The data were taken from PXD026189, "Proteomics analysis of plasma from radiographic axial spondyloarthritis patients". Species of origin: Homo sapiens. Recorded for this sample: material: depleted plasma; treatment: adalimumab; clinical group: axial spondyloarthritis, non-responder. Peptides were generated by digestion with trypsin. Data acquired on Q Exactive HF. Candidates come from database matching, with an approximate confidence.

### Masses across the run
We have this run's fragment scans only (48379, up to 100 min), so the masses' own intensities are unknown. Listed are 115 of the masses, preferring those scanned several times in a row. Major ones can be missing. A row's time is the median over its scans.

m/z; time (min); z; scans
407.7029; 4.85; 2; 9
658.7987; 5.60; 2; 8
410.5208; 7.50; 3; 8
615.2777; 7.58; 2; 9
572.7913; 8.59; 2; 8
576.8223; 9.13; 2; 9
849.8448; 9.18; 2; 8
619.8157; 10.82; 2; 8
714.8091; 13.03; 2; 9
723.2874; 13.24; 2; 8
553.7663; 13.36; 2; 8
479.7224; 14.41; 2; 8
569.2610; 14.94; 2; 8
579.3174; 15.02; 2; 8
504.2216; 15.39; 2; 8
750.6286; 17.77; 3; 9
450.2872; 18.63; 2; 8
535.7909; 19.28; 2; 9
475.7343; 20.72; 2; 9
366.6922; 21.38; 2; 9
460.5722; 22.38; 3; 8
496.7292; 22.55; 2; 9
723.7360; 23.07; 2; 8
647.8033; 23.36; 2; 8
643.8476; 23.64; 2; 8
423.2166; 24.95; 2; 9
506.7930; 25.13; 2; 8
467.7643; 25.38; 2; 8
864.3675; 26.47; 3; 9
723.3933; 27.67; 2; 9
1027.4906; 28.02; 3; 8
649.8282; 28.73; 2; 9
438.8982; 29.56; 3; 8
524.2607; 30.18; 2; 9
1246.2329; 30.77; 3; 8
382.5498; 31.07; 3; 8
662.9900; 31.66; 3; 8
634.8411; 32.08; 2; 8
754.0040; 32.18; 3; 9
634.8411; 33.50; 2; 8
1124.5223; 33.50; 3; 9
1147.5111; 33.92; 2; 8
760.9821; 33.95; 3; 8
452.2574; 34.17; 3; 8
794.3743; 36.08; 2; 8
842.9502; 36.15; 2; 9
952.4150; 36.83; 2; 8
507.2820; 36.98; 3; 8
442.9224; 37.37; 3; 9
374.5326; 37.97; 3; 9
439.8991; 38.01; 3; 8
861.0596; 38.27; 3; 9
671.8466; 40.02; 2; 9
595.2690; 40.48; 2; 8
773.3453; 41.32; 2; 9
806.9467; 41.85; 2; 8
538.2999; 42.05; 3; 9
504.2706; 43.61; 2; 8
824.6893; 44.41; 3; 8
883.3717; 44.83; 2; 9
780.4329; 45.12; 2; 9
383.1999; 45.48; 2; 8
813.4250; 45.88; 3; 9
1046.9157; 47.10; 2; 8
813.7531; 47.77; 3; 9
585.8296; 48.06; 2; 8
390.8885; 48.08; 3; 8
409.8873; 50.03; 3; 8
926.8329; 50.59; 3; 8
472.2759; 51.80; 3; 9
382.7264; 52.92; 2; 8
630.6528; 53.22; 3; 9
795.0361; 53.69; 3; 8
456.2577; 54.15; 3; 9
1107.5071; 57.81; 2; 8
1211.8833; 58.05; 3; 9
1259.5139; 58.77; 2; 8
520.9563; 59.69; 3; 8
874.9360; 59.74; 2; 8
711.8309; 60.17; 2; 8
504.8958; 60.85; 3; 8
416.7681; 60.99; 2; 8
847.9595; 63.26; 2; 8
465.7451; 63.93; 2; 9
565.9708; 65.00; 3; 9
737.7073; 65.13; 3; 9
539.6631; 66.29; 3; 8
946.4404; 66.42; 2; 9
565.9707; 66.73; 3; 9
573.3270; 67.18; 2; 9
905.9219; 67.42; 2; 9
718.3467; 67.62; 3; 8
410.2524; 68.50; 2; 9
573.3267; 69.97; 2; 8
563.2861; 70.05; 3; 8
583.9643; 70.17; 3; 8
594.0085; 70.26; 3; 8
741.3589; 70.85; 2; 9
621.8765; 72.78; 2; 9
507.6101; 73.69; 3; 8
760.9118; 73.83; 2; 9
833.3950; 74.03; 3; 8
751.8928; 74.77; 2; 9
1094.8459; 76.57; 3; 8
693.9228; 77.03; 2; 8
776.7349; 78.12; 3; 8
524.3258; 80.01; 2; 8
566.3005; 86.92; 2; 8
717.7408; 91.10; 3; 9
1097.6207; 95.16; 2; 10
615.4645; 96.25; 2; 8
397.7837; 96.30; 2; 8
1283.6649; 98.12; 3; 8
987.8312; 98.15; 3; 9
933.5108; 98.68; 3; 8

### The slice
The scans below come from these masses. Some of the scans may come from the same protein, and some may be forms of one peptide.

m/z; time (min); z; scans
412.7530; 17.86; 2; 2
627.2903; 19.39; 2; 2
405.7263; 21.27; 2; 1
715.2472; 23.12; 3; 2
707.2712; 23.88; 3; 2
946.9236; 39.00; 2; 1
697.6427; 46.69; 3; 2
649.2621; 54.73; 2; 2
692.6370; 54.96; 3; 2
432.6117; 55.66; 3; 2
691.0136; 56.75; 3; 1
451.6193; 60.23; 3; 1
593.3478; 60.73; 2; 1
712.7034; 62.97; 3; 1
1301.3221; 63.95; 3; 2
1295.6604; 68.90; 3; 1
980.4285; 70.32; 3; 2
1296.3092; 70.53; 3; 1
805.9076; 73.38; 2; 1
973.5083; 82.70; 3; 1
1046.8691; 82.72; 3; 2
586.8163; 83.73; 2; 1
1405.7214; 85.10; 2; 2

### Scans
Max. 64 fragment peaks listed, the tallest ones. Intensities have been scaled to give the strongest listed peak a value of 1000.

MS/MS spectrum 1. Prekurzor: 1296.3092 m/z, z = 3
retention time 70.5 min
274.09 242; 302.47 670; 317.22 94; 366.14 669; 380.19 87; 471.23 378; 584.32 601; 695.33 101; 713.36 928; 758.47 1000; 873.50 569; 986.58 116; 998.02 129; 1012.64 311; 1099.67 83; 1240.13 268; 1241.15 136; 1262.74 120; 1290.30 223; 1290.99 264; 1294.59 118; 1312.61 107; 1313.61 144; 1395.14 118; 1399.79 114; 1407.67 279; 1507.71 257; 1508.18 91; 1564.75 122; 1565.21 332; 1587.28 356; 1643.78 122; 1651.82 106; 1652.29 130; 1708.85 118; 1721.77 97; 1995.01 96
Top candidate: SFVHLEPMSHELPC[Carbamidomethyl]GHTQTVQAHYILN[Deamidated]GGTLLGLK picked at isotope +1 (confidence 80%); alternatively none of these (confidence 20%)
Protein: Alpha-2-macroglobulin (A2M, P01023), if the peptide is right
Assignments: y3 at 317.22, y8 at 758.47, y9 at 873.50, y10 at 986.58, y11 at 1099.67, y12 at 1262.74, y13 at 1399.79, y23(2+) at 1240.13, y29(2+) at 1587.28, y30(2+) at 1651.82, b4 at 471.23, b5 at 584.32, b6 at 713.36, b11 at 1294.59, b12 at 1407.67, b15 at 1721.77, b23(2+) at 1312.61, b27(2+) at 1564.75, b12-H2O(2+) at 695.33, precursor-NH3(3+) at 1290.30, int HLE at 380.19

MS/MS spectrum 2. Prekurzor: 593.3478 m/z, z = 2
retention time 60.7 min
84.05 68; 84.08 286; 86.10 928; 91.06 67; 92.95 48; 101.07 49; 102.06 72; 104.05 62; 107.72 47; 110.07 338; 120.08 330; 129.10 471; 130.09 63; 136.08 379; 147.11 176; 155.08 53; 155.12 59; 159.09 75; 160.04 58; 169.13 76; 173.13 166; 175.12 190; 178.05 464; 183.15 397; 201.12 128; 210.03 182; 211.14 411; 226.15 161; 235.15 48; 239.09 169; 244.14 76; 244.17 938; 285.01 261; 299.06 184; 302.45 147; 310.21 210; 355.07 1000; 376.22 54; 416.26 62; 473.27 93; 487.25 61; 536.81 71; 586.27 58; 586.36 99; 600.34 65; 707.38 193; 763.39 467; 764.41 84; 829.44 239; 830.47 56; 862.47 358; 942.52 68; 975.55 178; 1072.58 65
Top candidate: IPLVYIQDPK (confidence 99%)
Protein: Alpha-2-macroglobulin (A2M, P01023)
Assignments: y1 at 147.11, y2 at 244.17, y4 at 487.25, y5 at 600.34, y6 at 763.39, y7 at 862.47, y8 at 975.55, y9 at 1072.58, y9(2+) at 536.81, b2 at 211.14, b5 at 586.36, b8 at 942.52, y1-H2O at 129.10, y1-NH3 at 130.09, y2-H2O at 226.15, a2 at 183.15, int PLV at 310.21, int LVY at 376.22, int PLVY at 473.27, Imm-Q-NH3 at 84.05, Imm-K-NH3 at 84.08, Imm-L/I at 86.10, Imm-Q at 101.07, Imm-Y at 136.08

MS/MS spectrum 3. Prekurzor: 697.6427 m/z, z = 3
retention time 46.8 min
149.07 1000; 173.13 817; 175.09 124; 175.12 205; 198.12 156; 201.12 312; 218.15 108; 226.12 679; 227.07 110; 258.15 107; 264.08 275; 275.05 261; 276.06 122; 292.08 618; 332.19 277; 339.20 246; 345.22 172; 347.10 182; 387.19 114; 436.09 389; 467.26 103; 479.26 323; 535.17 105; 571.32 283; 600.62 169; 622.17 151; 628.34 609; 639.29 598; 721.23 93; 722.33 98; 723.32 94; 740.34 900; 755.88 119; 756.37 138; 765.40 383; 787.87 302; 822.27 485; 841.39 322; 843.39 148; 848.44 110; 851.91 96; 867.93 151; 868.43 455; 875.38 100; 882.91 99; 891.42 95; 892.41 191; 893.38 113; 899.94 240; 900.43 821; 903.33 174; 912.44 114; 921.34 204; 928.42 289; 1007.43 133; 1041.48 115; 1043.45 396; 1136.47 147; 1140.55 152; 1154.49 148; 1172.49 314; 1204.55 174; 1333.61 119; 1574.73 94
Top candidate: MC[Carbamidomethyl]PQLQ[Deamidated]QYEM[Oxidation]HGPEGLR (confidence 55%); alternatively MC[Carbamidomethyl]PQLQQ[Deamidated]YEM[Oxidation]HGPEGLR (confidence 40%)
Localization is not certain.
Protein: Alpha-2-macroglobulin (A2M, P01023)
Assignments, assuming the first: y1 at 175.12, y3 at 345.22, y5 at 571.32, y6 at 628.34, y7 at 765.40, y8 at 912.44, y9 at 1041.48, y10 at 1204.55, y13 at 1574.73, y13(2+) at 787.87, y14(2+) at 851.91, y15(2+) at 900.43, y15(3+) at 600.62, b2 at 292.08, y8-CH4SO at 848.44, y10-CH4SO at 1140.55, y14-NH3(2+) at 843.39, y15-CH4SO(2+) at 868.43, y15-H2O(2+) at 891.42, a2 at 264.08, int PQL at 339.20

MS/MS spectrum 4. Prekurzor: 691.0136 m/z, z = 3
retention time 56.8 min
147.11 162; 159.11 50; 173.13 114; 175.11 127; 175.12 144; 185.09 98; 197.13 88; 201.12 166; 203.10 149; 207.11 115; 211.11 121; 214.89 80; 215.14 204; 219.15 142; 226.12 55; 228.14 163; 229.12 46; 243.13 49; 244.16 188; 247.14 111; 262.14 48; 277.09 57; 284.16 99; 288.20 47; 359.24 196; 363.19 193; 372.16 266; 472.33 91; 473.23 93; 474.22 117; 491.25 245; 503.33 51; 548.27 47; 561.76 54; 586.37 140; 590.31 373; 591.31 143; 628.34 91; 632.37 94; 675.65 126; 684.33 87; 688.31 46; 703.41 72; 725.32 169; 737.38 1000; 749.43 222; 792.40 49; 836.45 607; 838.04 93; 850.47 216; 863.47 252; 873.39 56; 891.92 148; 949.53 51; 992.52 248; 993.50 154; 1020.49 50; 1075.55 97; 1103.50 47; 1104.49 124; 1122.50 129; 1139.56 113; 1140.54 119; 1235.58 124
Top candidate: TTVM[Oxidation]VKN[Deamidated]EDSLVFVQTDK (confidence 90%)
Protein: Alpha-2-macroglobulin (A2M, P01023)
Assignments: y1 at 147.11, y2 at 262.14, y3 at 363.19, y4 at 491.25, y5 at 590.31, y6 at 737.38, y7 at 836.45, y8 at 949.53, b2 at 203.10, b5 at 548.27, b10 at 1122.50, b11 at 1235.58, y4-H2O at 473.23, y4-NH3 at 474.22, b2-H2O at 185.09, b3-H2O at 284.16, b10-H2O at 1104.49, a2 at 175.11, int TV-CO at 173.13, int TV at 201.12, int VF-CO at 219.15, int VQ at 228.14, int VF at 247.14

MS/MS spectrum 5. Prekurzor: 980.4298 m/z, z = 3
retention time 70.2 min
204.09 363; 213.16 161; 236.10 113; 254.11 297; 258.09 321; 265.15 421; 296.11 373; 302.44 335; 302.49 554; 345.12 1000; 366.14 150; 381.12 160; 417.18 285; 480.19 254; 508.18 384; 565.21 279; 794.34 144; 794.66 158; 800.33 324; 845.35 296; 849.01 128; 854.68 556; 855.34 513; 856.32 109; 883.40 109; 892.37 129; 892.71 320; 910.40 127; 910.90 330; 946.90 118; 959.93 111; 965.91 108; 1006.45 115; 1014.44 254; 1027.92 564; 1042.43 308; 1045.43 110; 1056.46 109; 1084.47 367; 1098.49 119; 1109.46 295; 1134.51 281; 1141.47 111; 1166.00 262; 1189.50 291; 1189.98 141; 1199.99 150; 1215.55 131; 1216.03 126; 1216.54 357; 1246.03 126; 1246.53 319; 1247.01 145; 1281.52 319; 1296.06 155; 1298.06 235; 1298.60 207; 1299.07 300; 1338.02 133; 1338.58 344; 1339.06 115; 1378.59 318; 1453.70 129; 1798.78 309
Top candidate: SPC[Carbamidomethyl]YGYQWVSEEHEEAHHTAYLVF (confidence 90%)
Protein: Alpha-2-macroglobulin (A2M, P01023)
Assignments: y2 at 265.15, y12 at 1453.70, y15 at 1798.78, y20(2+) at 1216.54, y21(2+) at 1298.06, b3 at 345.12, b4 at 508.18, b5 at 565.21, b7 at 856.32, b8 at 1042.43, b9 at 1141.47, b17(2+) at 1045.43, b20(2+) at 1199.99, b21(2+) at 1281.52, y11-H2O at 1298.60, b23-H2O(2+) at 1378.59, a4 at 480.19, int C[Carbamidomethyl]YG at 381.12

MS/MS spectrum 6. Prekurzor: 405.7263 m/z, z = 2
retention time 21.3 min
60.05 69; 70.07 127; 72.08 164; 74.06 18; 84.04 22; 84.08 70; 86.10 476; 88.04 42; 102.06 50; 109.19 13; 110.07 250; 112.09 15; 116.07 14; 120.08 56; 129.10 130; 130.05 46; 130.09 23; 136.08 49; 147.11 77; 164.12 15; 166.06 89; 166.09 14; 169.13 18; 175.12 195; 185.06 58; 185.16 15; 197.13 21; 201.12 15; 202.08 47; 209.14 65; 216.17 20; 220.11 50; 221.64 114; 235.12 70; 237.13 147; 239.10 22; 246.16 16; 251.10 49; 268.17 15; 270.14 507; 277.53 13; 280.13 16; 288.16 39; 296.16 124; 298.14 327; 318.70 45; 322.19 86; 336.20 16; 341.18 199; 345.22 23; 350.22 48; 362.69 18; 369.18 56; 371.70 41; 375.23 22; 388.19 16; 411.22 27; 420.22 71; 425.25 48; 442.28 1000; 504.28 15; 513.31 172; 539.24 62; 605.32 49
Top candidate: SD[Dehydrated]IAPVAR (confidence 65%); alternatively S[Dehydrated]DIAPVAR (confidence 25%)
Localization is not certain.
Protein: Alpha-2-macroglobulin (A2M, P01023)
Assignments, assuming the first: y1 at 175.12, y2 at 246.16, y3 at 345.22, y4 at 442.28, y4(2+) at 221.64, y5 at 513.31, b2 at 185.06, b3 at 298.14, b4 at 369.18, y4-NH3 at 425.25, b3-H2O at 280.13, a1 at 60.05, a3 at 270.14, a4 at 341.18, int PV-CO at 169.13, int PV at 197.13, int APV at 268.17, Imm-P at 70.07, Imm-V at 72.08, Imm-L/I at 86.10, Imm-R-NH3 at 112.09

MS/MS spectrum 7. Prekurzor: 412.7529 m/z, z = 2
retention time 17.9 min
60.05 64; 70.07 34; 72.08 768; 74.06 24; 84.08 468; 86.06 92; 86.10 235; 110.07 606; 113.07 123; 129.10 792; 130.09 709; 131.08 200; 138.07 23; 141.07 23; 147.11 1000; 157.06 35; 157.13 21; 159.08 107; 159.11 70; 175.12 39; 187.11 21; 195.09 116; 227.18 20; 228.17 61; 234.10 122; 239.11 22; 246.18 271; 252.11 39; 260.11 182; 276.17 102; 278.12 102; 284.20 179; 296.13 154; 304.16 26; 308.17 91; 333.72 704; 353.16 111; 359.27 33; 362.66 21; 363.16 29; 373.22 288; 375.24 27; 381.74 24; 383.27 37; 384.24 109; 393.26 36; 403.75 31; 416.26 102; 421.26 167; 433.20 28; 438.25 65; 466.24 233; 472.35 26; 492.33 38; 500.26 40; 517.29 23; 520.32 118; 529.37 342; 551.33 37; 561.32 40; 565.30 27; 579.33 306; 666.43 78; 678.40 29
Top candidate: GTHGLLVK (confidence 99%)
Protein: Alpha-2-macroglobulin (A2M, P01023)
Assignments: y1 at 147.11, y2 at 246.18, y3 at 359.27, y4 at 472.35, y5 at 529.37, y6 at 666.43, y6(2+) at 333.72, y7(2+) at 384.24, b2 at 159.08, b3 at 296.13, b4 at 353.16, b5 at 466.24, b6 at 579.33, b7 at 678.40, y1-H2O at 129.10, y1-NH3 at 130.09, y2-H2O at 228.17, y7-H2O(2+) at 375.24, b2-H2O at 141.07, b3-H2O at 278.12, b6-H2O at 561.32, a2 at 131.08, a5 at 438.25, a6 at 551.33, precursor-H2O(2+) at 403.75, int HG at 195.09, int LL at 227.18, int TH at 239.11, int GLL at 284.20, int HGL at 308.17, int GLLV at 383.27, int HGLL at 421.26, Imm-V at 72.08, Imm-T at 74.06, Imm-K-NH3 at 84.08, Imm-L/I at 86.10, Imm-H at 110.07

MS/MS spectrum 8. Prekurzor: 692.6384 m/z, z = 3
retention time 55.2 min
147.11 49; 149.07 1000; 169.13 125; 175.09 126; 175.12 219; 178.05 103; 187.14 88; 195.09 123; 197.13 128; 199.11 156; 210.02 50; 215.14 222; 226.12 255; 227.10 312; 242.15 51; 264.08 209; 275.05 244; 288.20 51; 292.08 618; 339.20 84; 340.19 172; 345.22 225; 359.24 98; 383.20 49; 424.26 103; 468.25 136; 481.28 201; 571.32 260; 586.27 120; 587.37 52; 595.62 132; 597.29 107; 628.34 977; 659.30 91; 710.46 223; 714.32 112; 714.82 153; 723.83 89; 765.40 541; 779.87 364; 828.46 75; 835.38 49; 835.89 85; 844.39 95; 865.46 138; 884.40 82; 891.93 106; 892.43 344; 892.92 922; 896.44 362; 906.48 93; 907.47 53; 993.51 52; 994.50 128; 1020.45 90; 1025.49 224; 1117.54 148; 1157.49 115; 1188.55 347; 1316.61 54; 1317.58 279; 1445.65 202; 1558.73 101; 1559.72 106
Top candidate: MC[Carbamidomethyl]PQ[Deamidated]LQQ[Deamidated]YEMHGPEGLR (confidence 80%); alternatively MC[Carbamidomethyl]PQ[Deamidated]LQ[Deamidated]QYEMHGPEGLR (confidence 15%)
Localization is not certain.
Protein: Alpha-2-macroglobulin (A2M, P01023)
Assignments, assuming the first: y1 at 175.12, y2 at 288.20, y3 at 345.22, y5 at 571.32, y6 at 628.34, y7 at 765.40, y7(2+) at 383.20, y8 at 896.44, y9 at 1025.49, y10 at 1188.55, y11 at 1317.58, y11(2+) at 659.30, y12 at 1445.65, y13 at 1558.73, y13(2+) at 779.87, y14(2+) at 844.39, y15(2+) at 892.92, y15(3+) at 595.62, b2 at 292.08, y12-H2O(2+) at 714.32, y12-NH3(2+) at 714.82, y14-H2O(2+) at 835.38, y14-NH3(2+) at 835.89, y15-NH3(2+) at 884.40, a2 at 264.08, int HG at 195.09, int PQ[Deamidated]-CO at 199.11, int PQ[Deamidated] at 227.10, int LQ at 242.15, int PQ[Deamidated]L at 340.19, int PQ[Deamidated]LQ at 468.25, int PQ[Deamidated]LQQ[Deamidated] at 597.29, y13+i at 1559.72

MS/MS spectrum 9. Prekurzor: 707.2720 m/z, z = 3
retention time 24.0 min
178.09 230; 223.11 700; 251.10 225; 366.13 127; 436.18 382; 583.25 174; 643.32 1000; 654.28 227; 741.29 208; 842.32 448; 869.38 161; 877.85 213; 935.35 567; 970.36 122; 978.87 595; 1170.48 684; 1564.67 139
Top candidate: YSDASDC[Propionamide]HGEDSQAFC[Carbamidomethyl]EK (confidence 70%); alternatively none of these (confidence 30%)
Protein: Alpha-2-macroglobulin (A2M, P01023), if the peptide is right
Assignments: y3 at 436.18, y4 at 583.25, y5 at 654.28, y7 at 869.38, y10 at 1170.48, y12(2+) at 741.29, y14(2+) at 842.32, y15(2+) at 877.85, y16(2+) at 935.35, y17(2+) at 978.87, b2 at 251.10, b3 at 366.13, y17-NH3(2+) at 970.36, a2 at 223.11

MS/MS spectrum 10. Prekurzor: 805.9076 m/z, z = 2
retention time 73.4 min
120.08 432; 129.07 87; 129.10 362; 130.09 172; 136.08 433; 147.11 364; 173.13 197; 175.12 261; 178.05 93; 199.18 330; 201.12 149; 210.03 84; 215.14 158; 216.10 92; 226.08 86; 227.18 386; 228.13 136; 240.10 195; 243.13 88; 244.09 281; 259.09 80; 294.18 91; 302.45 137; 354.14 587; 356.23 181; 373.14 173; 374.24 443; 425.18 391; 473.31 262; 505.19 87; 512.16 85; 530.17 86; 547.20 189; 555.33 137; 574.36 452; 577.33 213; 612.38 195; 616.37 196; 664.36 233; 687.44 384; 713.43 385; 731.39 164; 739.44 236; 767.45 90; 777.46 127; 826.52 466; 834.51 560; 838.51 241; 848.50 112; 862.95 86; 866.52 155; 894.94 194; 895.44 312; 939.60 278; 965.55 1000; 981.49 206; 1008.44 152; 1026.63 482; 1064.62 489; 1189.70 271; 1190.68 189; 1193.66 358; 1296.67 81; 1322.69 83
Top candidate: SSNEEVMFLTVQVK (confidence 99%)
Protein: Alpha-2-macroglobulin (A2M, P01023)
Assignments: y1 at 147.11, y3 at 374.24, y4 at 473.31, y5 at 574.36, y6 at 687.44, y7 at 834.51, y8 at 965.55, y9 at 1064.62, y10 at 1193.66, y11 at 1322.69, b5 at 547.20, y1-H2O at 129.10, y1-NH3 at 130.09, y3-H2O at 356.23, b5-NH3 at 530.17, int NEE at 373.14, Imm-F at 120.08

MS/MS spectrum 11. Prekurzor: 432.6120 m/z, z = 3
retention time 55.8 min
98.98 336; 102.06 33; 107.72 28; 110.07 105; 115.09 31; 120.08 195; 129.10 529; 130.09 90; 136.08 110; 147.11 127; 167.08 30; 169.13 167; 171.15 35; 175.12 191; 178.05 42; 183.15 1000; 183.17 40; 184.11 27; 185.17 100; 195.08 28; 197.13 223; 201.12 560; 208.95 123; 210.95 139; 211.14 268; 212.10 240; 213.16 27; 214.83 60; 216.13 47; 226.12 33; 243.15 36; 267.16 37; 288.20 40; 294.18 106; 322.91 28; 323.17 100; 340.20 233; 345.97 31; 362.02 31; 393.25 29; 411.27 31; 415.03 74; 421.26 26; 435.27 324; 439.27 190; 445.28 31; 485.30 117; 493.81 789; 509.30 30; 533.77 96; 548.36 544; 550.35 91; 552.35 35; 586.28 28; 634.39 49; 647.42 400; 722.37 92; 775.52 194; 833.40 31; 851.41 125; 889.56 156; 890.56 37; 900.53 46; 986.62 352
Top candidate: VPIPNKVIFIR (confidence 99%)
Protein: Alpha-2-macroglobulin (A2M, P01023)
Assignments: y1 at 175.12, y2 at 288.20, y3 at 435.27, y4 at 548.36, y5 at 647.42, y6 at 775.52, y7 at 889.56, y7(2+) at 445.28, y8 at 986.62, y8(2+) at 493.81, y9(2+) at 550.35, b2 at 197.13, y8-NH3(2+) at 485.30, b10-H2O(2+) at 552.35, a2 at 169.13, int PI-CO at 183.15, int PN-CO at 184.11, int VI-CO at 185.17, int PI at 211.14, int PN at 212.10, int VI at 213.16, int NK at 243.15, int PNK at 340.20, int PNKV at 439.27, Imm-F at 120.08

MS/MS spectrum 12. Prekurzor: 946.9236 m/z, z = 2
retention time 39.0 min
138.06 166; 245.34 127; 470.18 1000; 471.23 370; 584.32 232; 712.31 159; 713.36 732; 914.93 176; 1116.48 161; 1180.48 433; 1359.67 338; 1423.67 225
Top candidate: SFVHLEPM[Oxidation]SHELPC[Carbamidomethyl]GH (confidence 85%); alternatively none of these (confidence 15%)
Protein: Alpha-2-macroglobulin (A2M, P01023)
Assignments: y4 at 470.18, y6 at 712.31, y10 at 1180.48, b4 at 471.23, b5 at 584.32, b6 at 713.36, b12 at 1423.67, y10-CH4SO at 1116.48, b12-CH4SO at 1359.67, precursor-CH4SO(2+) at 914.93

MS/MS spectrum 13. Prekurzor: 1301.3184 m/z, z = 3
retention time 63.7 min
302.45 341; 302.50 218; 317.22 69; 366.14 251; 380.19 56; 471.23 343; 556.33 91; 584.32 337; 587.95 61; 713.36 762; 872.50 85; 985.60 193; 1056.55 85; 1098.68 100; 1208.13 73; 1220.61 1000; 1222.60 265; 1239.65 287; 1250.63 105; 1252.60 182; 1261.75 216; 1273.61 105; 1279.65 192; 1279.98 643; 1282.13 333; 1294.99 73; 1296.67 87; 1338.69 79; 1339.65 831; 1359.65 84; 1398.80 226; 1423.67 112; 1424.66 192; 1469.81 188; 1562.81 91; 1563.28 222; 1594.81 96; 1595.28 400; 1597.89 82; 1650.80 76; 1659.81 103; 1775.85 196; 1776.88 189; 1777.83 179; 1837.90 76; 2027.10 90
Top candidate: SFVHLEPM[Oxidation]SHELPC[Carbamidomethyl]GHTQ[Deamidated]TVQAHYILNGGTLLGLK (confidence 20%); alternatively SFVHLEPM[Oxidation]SHELPC[Carbamidomethyl]GHTQTVQAHYILNGGTLLGLK picked at isotope +1 (confidence 10%); alternatively none of these (confidence 70%)
Deamidation and a 13C precursor both add about 1 Da.
Protein: Alpha-2-macroglobulin (A2M, P01023), if the peptide is right
Assignments, assuming the first: y3 at 317.22, y10 at 985.60, y11 at 1098.68, y12 at 1261.75, y13 at 1398.80, y15 at 1597.89, y24(2+) at 1296.67, y29(2+) at 1595.28, y30(2+) at 1659.81, b4 at 471.23, b5 at 584.32, b6 at 713.36, b12 at 1423.67, y29-CH4SO(2+) at 1563.28, y30-H2O(2+) at 1650.80, y32-H2O(2+) at 1775.85, b12-CH4SO at 1359.65, a5 at 556.33, precursor-CH4SO(3+) at 1279.98, int HLE at 380.19, b12+i at 1424.66

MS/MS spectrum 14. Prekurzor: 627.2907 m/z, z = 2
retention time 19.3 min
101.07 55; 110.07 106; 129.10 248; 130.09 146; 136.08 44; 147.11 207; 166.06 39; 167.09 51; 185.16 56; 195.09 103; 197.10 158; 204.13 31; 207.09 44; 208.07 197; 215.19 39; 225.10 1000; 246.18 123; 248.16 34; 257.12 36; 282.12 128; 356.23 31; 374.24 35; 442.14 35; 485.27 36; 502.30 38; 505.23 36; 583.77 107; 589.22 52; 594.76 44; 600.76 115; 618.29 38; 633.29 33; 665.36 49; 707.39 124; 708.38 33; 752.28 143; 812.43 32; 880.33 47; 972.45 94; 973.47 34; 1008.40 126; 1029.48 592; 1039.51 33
Top candidate: SHGC[Carbamidomethyl]FYQQVK (confidence 99%)
Protein: Alpha-2-macroglobulin (A2M, P01023)
Assignments: y1 at 147.11, y2 at 246.18, y3 at 374.24, y4 at 502.30, y5 at 665.36, y6 at 812.43, y7 at 972.45, y8 at 1029.48, y9(2+) at 583.77, b2 at 225.10, b3 at 282.12, b4 at 442.14, b5 at 589.22, b6 at 752.28, b7 at 880.33, b8 at 1008.40, y1-H2O at 129.10, y1-NH3 at 130.09, y3-H2O at 356.23, y4-NH3 at 485.27, b2-H2O at 207.09, a2 at 197.10, precursor-H2O(2+) at 618.29, int HG-CO at 167.09, int HG at 195.09, int QQ at 257.12, Imm-Q at 101.07, Imm-H at 110.07, Imm-Y at 136.08

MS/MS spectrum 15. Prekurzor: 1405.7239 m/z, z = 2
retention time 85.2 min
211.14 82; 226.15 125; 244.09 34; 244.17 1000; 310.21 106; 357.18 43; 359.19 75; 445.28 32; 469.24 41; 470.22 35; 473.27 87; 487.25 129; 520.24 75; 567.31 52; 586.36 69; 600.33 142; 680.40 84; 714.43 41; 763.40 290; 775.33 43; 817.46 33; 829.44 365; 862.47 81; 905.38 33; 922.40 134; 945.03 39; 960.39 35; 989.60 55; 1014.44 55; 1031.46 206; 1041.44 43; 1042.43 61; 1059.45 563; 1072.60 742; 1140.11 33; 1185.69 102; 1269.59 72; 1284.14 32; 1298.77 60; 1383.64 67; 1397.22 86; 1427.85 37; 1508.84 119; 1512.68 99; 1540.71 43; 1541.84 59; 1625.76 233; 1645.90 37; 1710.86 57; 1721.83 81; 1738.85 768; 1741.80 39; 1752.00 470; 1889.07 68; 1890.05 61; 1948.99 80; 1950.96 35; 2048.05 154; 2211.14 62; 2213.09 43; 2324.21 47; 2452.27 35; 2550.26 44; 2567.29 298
Relative to scan 2, the neutral mass is about 1624.75 Da heavier. Recurring here: scan 2's y2, y4, y5, y6, y7 and y9. Moved by the same mass: scan 2's b8 to 2567.29 (b22 here).
Top candidate: VVSMDENFHPLNELIPLVYIQDPK (confidence 99%)
Protein: Alpha-2-macroglobulin (A2M, P01023)
Assignments: y2 at 244.17, y3 at 359.19, y4 at 487.25, y5 at 600.33, y6 at 763.40, y7 at 862.47, y9 at 1072.60, y10 at 1185.69, y11 at 1298.77, y15 at 1752.00, y16 at 1889.07, y16(2+) at 945.03, y19(2+) at 1140.11, b7 at 775.33, b8 at 922.40, b9 at 1059.45, b11 at 1269.59, b12 at 1383.64, b13 at 1512.68, b14 at 1625.76, b15 at 1738.85, b17 at 1948.99, b18 at 2048.05, b20 at 2324.21, b21 at 2452.27, b22 at 2567.29, b22(2+) at 1284.14, y2-H2O at 226.15, y4-H2O at 469.24, y4-NH3 at 470.22, b8-NH3 at 905.38, b9-H2O at 1041.44, b9-NH3 at 1042.43, b15-NH3 at 1721.83, b22-NH3 at 2550.26, a9 at 1031.46, a15 at 1710.86, precursor-NH3(2+) at 1397.22, int PL at 211.14, int EN at 244.09, int PLV at 310.21, int LNE at 357.18, int PLVY at 473.27, int YIQD at 520.24, int PLNEL at 567.31, int PLVYI at 586.36, int PLNELI at 680.40

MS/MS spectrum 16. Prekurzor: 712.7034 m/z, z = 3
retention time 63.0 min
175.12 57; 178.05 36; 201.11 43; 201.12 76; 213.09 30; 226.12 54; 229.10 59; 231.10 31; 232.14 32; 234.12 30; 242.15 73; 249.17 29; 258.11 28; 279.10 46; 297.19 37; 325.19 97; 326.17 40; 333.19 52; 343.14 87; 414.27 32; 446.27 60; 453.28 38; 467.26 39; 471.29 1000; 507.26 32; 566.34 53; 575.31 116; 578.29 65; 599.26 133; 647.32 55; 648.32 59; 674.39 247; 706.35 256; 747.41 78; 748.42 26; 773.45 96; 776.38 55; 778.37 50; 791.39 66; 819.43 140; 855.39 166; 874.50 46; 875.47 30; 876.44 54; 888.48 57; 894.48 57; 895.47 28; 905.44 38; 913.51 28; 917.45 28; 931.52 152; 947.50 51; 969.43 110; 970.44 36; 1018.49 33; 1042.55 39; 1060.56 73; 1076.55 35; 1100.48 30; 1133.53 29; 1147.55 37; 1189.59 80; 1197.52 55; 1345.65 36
Top candidate: [Delta:H(2)C(2)]-LHTEAQIQEEGTVVELTGR (confidence 85%); alternatively none of these (confidence 15%)
Protein: Alpha-2-macroglobulin (A2M, P01023)
Assignments: y1 at 175.12, y2 at 232.14, y3 at 333.19, y4 at 446.27, y5 at 575.31, y6 at 674.39, y7 at 773.45, y8 at 874.50, y9 at 931.52, y10 at 1060.56, b4 at 507.26, b5 at 578.29, b6 at 706.35, b7 at 819.43, b8 at 947.50, b9 at 1076.55, y9-H2O at 913.51, y10-H2O at 1042.55, a2 at 249.17

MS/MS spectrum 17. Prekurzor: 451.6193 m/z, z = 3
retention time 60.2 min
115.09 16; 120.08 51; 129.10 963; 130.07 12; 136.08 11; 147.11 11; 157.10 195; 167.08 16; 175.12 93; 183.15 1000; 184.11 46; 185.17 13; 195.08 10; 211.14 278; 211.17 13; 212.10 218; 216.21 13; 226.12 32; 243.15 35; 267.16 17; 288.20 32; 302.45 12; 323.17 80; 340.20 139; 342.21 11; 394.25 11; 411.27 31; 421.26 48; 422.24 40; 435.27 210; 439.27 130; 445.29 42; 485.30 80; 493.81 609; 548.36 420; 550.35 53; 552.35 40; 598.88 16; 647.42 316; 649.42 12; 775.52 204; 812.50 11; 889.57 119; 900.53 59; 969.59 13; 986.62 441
Compared with scan 11, the neutral mass is about 57.02 Da heavier. Recurring here: that scan's y4, y5, y6, y7, y7(2+), y8, y8(2+) and y9(2+).
Top candidate: GVPIPNKVIFIR (confidence 99%)
Protein: Alpha-2-macroglobulin (A2M, P01023)
Assignments: y1 at 175.12, y2 at 288.20, y3 at 435.27, y4 at 548.36, y5 at 647.42, y6 at 775.52, y7 at 889.57, y7(2+) at 445.29, y8 at 986.62, y8(2+) at 493.81, y9(2+) at 550.35, y10(2+) at 598.88, b2 at 157.10, y8-NH3 at 969.59, y8-NH3(2+) at 485.30, b8-H2O(2+) at 394.25, a2 at 129.10, int PI-CO at 183.15, int PN-CO at 184.11, int PI at 211.14, int PN at 212.10, int NK at 243.15, int PNK at 340.20, int NKV at 342.21, int PIPN at 422.24, int PNKV at 439.27, int PNKVI at 552.35, Imm-F at 120.08

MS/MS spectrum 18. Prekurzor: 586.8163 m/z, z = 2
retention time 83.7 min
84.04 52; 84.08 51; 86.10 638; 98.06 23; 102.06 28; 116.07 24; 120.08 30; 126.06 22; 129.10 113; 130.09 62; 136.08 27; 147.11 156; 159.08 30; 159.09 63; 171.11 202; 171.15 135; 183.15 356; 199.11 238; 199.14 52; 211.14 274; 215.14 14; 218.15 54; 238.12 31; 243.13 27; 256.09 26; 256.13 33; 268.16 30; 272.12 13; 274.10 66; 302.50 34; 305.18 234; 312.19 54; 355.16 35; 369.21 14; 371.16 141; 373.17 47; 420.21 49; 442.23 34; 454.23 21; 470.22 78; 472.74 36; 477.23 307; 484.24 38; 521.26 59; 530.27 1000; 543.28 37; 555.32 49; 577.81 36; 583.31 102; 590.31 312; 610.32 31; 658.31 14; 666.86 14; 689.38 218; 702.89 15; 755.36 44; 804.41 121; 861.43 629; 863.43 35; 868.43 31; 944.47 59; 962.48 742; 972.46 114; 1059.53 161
Top candidate: LPTGDVIGDSAK (confidence 90%)
Protein: Alpha-2-macroglobulin (A2M, P01023)
Assignments: y1 at 147.11, y2 at 218.15, y3 at 305.18, y4 at 420.21, y5 at 477.23, y6 at 590.31, y7 at 689.38, y8 at 804.41, y9 at 861.43, y10 at 962.48, y11 at 1059.53, y11(2+) at 530.27, b2 at 211.14, b3 at 312.19, b4 at 369.21, b5 at 484.24, b6 at 583.31, b9 at 868.43, y1-H2O at 129.10, y1-NH3 at 130.09, y10-H2O at 944.47, y10-H2O(2+) at 472.74, y11-H2O(2+) at 521.26, a2 at 183.15, a6 at 555.32, precursor-H2O(2+) at 577.81, int TG at 159.08, int IG at 171.11, int PT at 199.11, int PTG-H2O at 238.12, int TGD-H2O at 256.09, int PTG at 256.13, int GDV at 272.12, int TGD at 274.10, int PTGD at 371.16, int TGDV at 373.17, int PTGDV at 470.22, Imm-K-NH3 at 84.08, Imm-L/I at 86.10

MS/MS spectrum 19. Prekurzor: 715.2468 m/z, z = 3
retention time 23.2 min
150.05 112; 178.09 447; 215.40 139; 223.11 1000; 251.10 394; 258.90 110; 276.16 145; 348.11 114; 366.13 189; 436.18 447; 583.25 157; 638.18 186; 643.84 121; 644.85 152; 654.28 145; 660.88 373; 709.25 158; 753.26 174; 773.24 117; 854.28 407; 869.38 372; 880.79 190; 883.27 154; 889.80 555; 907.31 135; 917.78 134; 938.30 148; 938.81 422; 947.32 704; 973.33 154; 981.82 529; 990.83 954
Top candidate: YSDASDC[Carbamidomethyl]HGEDSQAFC[Carbamidomethyl]EK with a calcium ion in place of two protons (+37.947 Da); the site is not settled (confidence 90%)
Protein: Alpha-2-macroglobulin (A2M, P01023)
Assignments: y2 at 276.16, y3 at 436.18, y4 at 583.25, y5 at 654.28, y7 at 869.38, y12(2+) at 753.26, y14(2+) at 854.28, y15(2+) at 889.80, y16(2+) at 947.32, y17(2+) at 990.83, b2 at 251.10, b3 at 366.13, b11(2+) at 638.18, y15-H2O(2+) at 880.79, y16-H2O(2+) at 938.30, y16-NH3(2+) at 938.81, y17-H2O(2+) at 981.82, b3-H2O at 348.11, a2 at 223.11, precursor-H2O(3+) at 709.25

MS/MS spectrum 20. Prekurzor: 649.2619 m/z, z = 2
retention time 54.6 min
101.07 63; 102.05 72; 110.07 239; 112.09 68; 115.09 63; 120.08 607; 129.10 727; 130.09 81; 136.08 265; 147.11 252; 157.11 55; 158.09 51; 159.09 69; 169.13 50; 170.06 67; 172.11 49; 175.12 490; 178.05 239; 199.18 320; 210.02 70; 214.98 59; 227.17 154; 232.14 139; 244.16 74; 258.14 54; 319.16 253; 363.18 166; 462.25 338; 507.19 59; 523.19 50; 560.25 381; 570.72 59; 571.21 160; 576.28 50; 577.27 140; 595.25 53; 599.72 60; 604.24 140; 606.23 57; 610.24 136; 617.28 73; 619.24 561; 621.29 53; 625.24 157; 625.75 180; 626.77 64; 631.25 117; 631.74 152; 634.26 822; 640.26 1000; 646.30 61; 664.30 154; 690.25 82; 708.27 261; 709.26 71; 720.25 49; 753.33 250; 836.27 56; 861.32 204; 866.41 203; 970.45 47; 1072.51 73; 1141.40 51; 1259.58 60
Top candidate: VGFYESDVMGR with a calcium ion in place of two protons (+37.947 Da) (unlocalised) (confidence 90%)
Protein: Alpha-2-macroglobulin (A2M, P01023)
Assignments: y1 at 175.12, y2 at 232.14, y3 at 363.18, y4 at 462.25, y5 at 577.27, y6 at 664.30, y9(2+) at 571.21, y10(2+) at 599.72, b7 at 836.27, y1-H2O at 157.11, y1-NH3 at 158.09, y5-NH3 at 560.25, y6-H2O at 646.30, a2 at 129.10, precursor-H2O(2+) at 640.26, Imm-R-NH3 at 112.09, Imm-F at 120.08, Imm-Y at 136.08

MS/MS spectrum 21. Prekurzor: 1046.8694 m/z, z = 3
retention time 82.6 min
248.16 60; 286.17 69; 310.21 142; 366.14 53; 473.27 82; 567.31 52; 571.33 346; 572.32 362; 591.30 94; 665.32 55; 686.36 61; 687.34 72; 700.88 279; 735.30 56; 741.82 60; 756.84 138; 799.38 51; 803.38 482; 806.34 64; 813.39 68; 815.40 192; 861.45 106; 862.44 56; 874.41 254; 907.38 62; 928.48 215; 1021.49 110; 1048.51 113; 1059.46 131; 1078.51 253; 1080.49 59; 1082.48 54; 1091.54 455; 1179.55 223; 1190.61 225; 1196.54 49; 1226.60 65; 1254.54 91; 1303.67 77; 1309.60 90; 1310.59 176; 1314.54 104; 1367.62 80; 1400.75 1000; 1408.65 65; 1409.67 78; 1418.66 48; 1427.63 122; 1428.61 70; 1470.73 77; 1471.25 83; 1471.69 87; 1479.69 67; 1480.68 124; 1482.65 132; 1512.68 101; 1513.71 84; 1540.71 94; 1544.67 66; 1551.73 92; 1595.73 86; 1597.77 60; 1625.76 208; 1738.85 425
Top candidate: VVSMDENFHPLNELIPLVYIQDPKGN[Deamidated]R (confidence 30%); alternatively VVSMDENFHPLNELIPLVYIQ[Deamidated]DPKGNR (confidence 25%); alternatively VVSMDENFHPLNELIPLVYIQDPKGNR[Deamidated] (confidence 10%); alternatively none of these (confidence 35%)
Localization is not certain.
Protein: Alpha-2-macroglobulin (A2M, P01023), if the peptide is right
Assignments, assuming the first: y5 at 572.32, y6 at 687.34, y7 at 815.40, y8 at 928.48, y9 at 1091.54, y10 at 1190.61, y12 at 1400.75, y12(2+) at 700.88, y25(2+) at 1470.73, b3 at 286.17, b9 at 1059.46, b13 at 1512.68, b13(2+) at 756.84, b14 at 1625.76, b14(2+) at 813.39, b15 at 1738.85, a14 at 1597.77, int PLV at 310.21, int PLVY at 473.27, int PLNEL at 567.31

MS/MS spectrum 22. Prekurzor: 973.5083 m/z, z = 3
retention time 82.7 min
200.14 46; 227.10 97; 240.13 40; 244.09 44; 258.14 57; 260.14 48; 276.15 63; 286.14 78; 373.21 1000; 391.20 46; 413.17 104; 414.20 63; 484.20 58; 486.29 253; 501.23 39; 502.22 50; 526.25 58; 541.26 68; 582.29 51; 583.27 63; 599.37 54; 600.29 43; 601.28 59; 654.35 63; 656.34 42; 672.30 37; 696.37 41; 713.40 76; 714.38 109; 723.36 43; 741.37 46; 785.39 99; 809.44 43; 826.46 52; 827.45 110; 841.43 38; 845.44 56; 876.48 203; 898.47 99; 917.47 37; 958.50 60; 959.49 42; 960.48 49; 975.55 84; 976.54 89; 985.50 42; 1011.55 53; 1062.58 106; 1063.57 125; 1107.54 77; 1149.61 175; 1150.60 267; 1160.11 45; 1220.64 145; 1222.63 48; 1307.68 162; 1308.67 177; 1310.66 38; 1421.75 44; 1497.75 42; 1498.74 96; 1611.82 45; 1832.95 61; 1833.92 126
Top candidate: AVDQ[Deamidated]SVLLMKPDAELSASSVYNLLPEK (confidence 40%); alternatively none of these (confidence 60%)
Protein: Alpha-2-macroglobulin (A2M, P01023), if the peptide is right
Assignments: y2 at 276.15, y3 at 373.21, y4 at 486.29, y5 at 599.37, y7 at 876.48, y8 at 975.55, y9 at 1062.58, y10 at 1149.61, y11 at 1220.64, y12 at 1307.68, y12(2+) at 654.35, y17 at 1832.95, b3 at 286.14, b5 at 502.22, b6 at 601.28, b7 at 714.38, b8 at 827.45, b9 at 958.50, b14 at 1498.74, b15 at 1611.82, y21-H2O(2+) at 1150.60, y24-NH3(2+) at 1308.67, b5-H2O at 484.20, b6-H2O at 583.27, b7-H2O at 696.37, b8-H2O at 809.44, b14-NH3(2+) at 741.37, b16-NH3(2+) at 841.43, a3 at 258.14, int PE at 227.10, int MK at 260.14, int YNL at 391.20, int PDAE at 413.17

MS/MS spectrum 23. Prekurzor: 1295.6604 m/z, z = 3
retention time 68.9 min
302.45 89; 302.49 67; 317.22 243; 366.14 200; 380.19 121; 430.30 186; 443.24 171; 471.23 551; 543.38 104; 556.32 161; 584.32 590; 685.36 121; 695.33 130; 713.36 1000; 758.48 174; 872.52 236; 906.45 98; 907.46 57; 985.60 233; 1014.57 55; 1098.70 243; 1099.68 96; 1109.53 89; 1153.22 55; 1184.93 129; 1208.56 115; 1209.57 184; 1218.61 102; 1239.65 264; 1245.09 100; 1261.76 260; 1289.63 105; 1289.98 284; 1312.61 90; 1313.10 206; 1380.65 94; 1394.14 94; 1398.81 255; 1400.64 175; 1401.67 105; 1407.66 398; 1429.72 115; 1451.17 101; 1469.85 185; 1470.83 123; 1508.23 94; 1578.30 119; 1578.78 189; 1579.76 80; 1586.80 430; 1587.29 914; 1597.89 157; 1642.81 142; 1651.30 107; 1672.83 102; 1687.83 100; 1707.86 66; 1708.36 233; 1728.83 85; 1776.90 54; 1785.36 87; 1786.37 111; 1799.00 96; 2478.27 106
Compared with scan 12, the neutral mass is about 1992.13 Da heavier. Shared peaks include scan 12's b4, b5 and b6.
Top candidate: SFVHLEPMSHELPC[Carbamidomethyl]GHTQTVQAHYILNGGTLLGLK (confidence 90%)
Protein: Alpha-2-macroglobulin (A2M, P01023)
Assignments: y3 at 317.22, y4 at 430.30, y5 at 543.38, y8 at 758.48, y9 at 872.52, y10 at 985.60, y11 at 1098.70, y12 at 1261.76, y13 at 1398.81, y14 at 1469.85, y15 at 1597.89, y23 at 2478.27, y23(2+) at 1239.65, y29(2+) at 1586.80, y30(2+) at 1651.30, y31(2+) at 1707.86, b4 at 471.23, b5 at 584.32, b6 at 713.36, b12 at 1407.66, b21(2+) at 1208.56, b23(2+) at 1312.61, b24(2+) at 1394.14, y29-NH3(2+) at 1578.30, y30-NH3(2+) at 1642.81, b12-H2O(2+) at 695.33, a4 at 443.24, a5 at 556.32, a6 at 685.36, precursor-H2O(3+) at 1289.63, precursor-NH3(3+) at 1289.98, int HLE at 380.19, b23(2+)+i at 1313.10, y29(2+)+i at 1587.29, y31(2+)+i at 1708.36

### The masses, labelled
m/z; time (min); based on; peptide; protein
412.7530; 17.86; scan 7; GTHGLLVK; A2M
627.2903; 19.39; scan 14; SHGC[Carbamidomethyl]FYQQVK; A2M
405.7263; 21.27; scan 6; SD[Dehydrated]IAPVAR (site uncertain); A2M
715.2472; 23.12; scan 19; YSDASDC[Carbamidomethyl]HGEDSQAFC[Carbamidomethyl]EK plus a calcium ion in place of two protons (+37.947 Da), site not determined; A2M
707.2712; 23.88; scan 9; YSDASDC[Propionamide]HGEDSQAFC[Carbamidomethyl]EK (uncertain); A2M, if the peptide is right
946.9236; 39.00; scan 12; SFVHLEPM[Oxidation]SHELPC[Carbamidomethyl]GH; A2M
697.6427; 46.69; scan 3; MC[Carbamidomethyl]PQLQ[Deamidated]QYEM[Oxidation]HGPEGLR (site uncertain); A2M
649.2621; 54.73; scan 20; VGFYESDVMGR + a calcium ion in place of two protons (+37.947 Da) (site open); A2M
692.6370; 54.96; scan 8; MC[Carbamidomethyl]PQ[Deamidated]LQQ[Deamidated]YEMHGPEGLR (site uncertain); A2M
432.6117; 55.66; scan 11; VPIPNKVIFIR; A2M
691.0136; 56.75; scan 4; TTVM[Oxidation]VKN[Deamidated]EDSLVFVQTDK; A2M
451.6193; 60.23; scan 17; GVPIPNKVIFIR; A2M
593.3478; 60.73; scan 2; IPLVYIQDPK; A2M
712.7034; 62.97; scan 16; [Delta:H(2)C(2)]-LHTEAQIQEEGTVVELTGR; A2M
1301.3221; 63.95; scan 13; SFVHLEPM[Oxidation]SHELPC[Carbamidomethyl]GHTQ[Deamidated]TVQAHYILNGGTLLGLK (only a guess); A2M, if the peptide is right
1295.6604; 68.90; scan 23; SFVHLEPMSHELPC[Carbamidomethyl]GHTQTVQAHYILNGGTLLGLK; A2M
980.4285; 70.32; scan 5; SPC[Carbamidomethyl]YGYQWVSEEHEEAHHTAYLVF; A2M
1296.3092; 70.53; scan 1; SFVHLEPMSHELPC[Carbamidomethyl]GHTQTVQAHYILN[Deamidated]GGTLLGLK picked at isotope +1 (uncertain); A2M, if the peptide is right
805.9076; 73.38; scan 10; SSNEEVMFLTVQVK; A2M
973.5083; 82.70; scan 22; AVDQ[Deamidated]SVLLMKPDAELSASSVYNLLPEK (only a guess); A2M, if the peptide is right
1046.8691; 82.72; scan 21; VVSMDENFHPLNELIPLVYIQDPKGN[Deamidated]R (only a guess); A2M, if the peptide is right
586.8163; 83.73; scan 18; LPTGDVIGDSAK; A2M
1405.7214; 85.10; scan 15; VVSMDENFHPLNELIPLVYIQDPK; A2M

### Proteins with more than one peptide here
- Scans 2, 3, 4, 5, 6, 7, 8, 10, 11, 12, 14, 15, 16, 17, 18, 19, 20 and 23: 17 peptides of Alpha-2-macroglobulin (A2M, P01023). These scans cover residues 95-108, 118-135, 148-171, 272-289, 296-305, 320-338, 376-387, 429-452, 457-491, 509-516, 532-539, 546-557 and 688-715 of its 1474 residues. Scans 1, 9, 13, 21 and 22 may belong here too.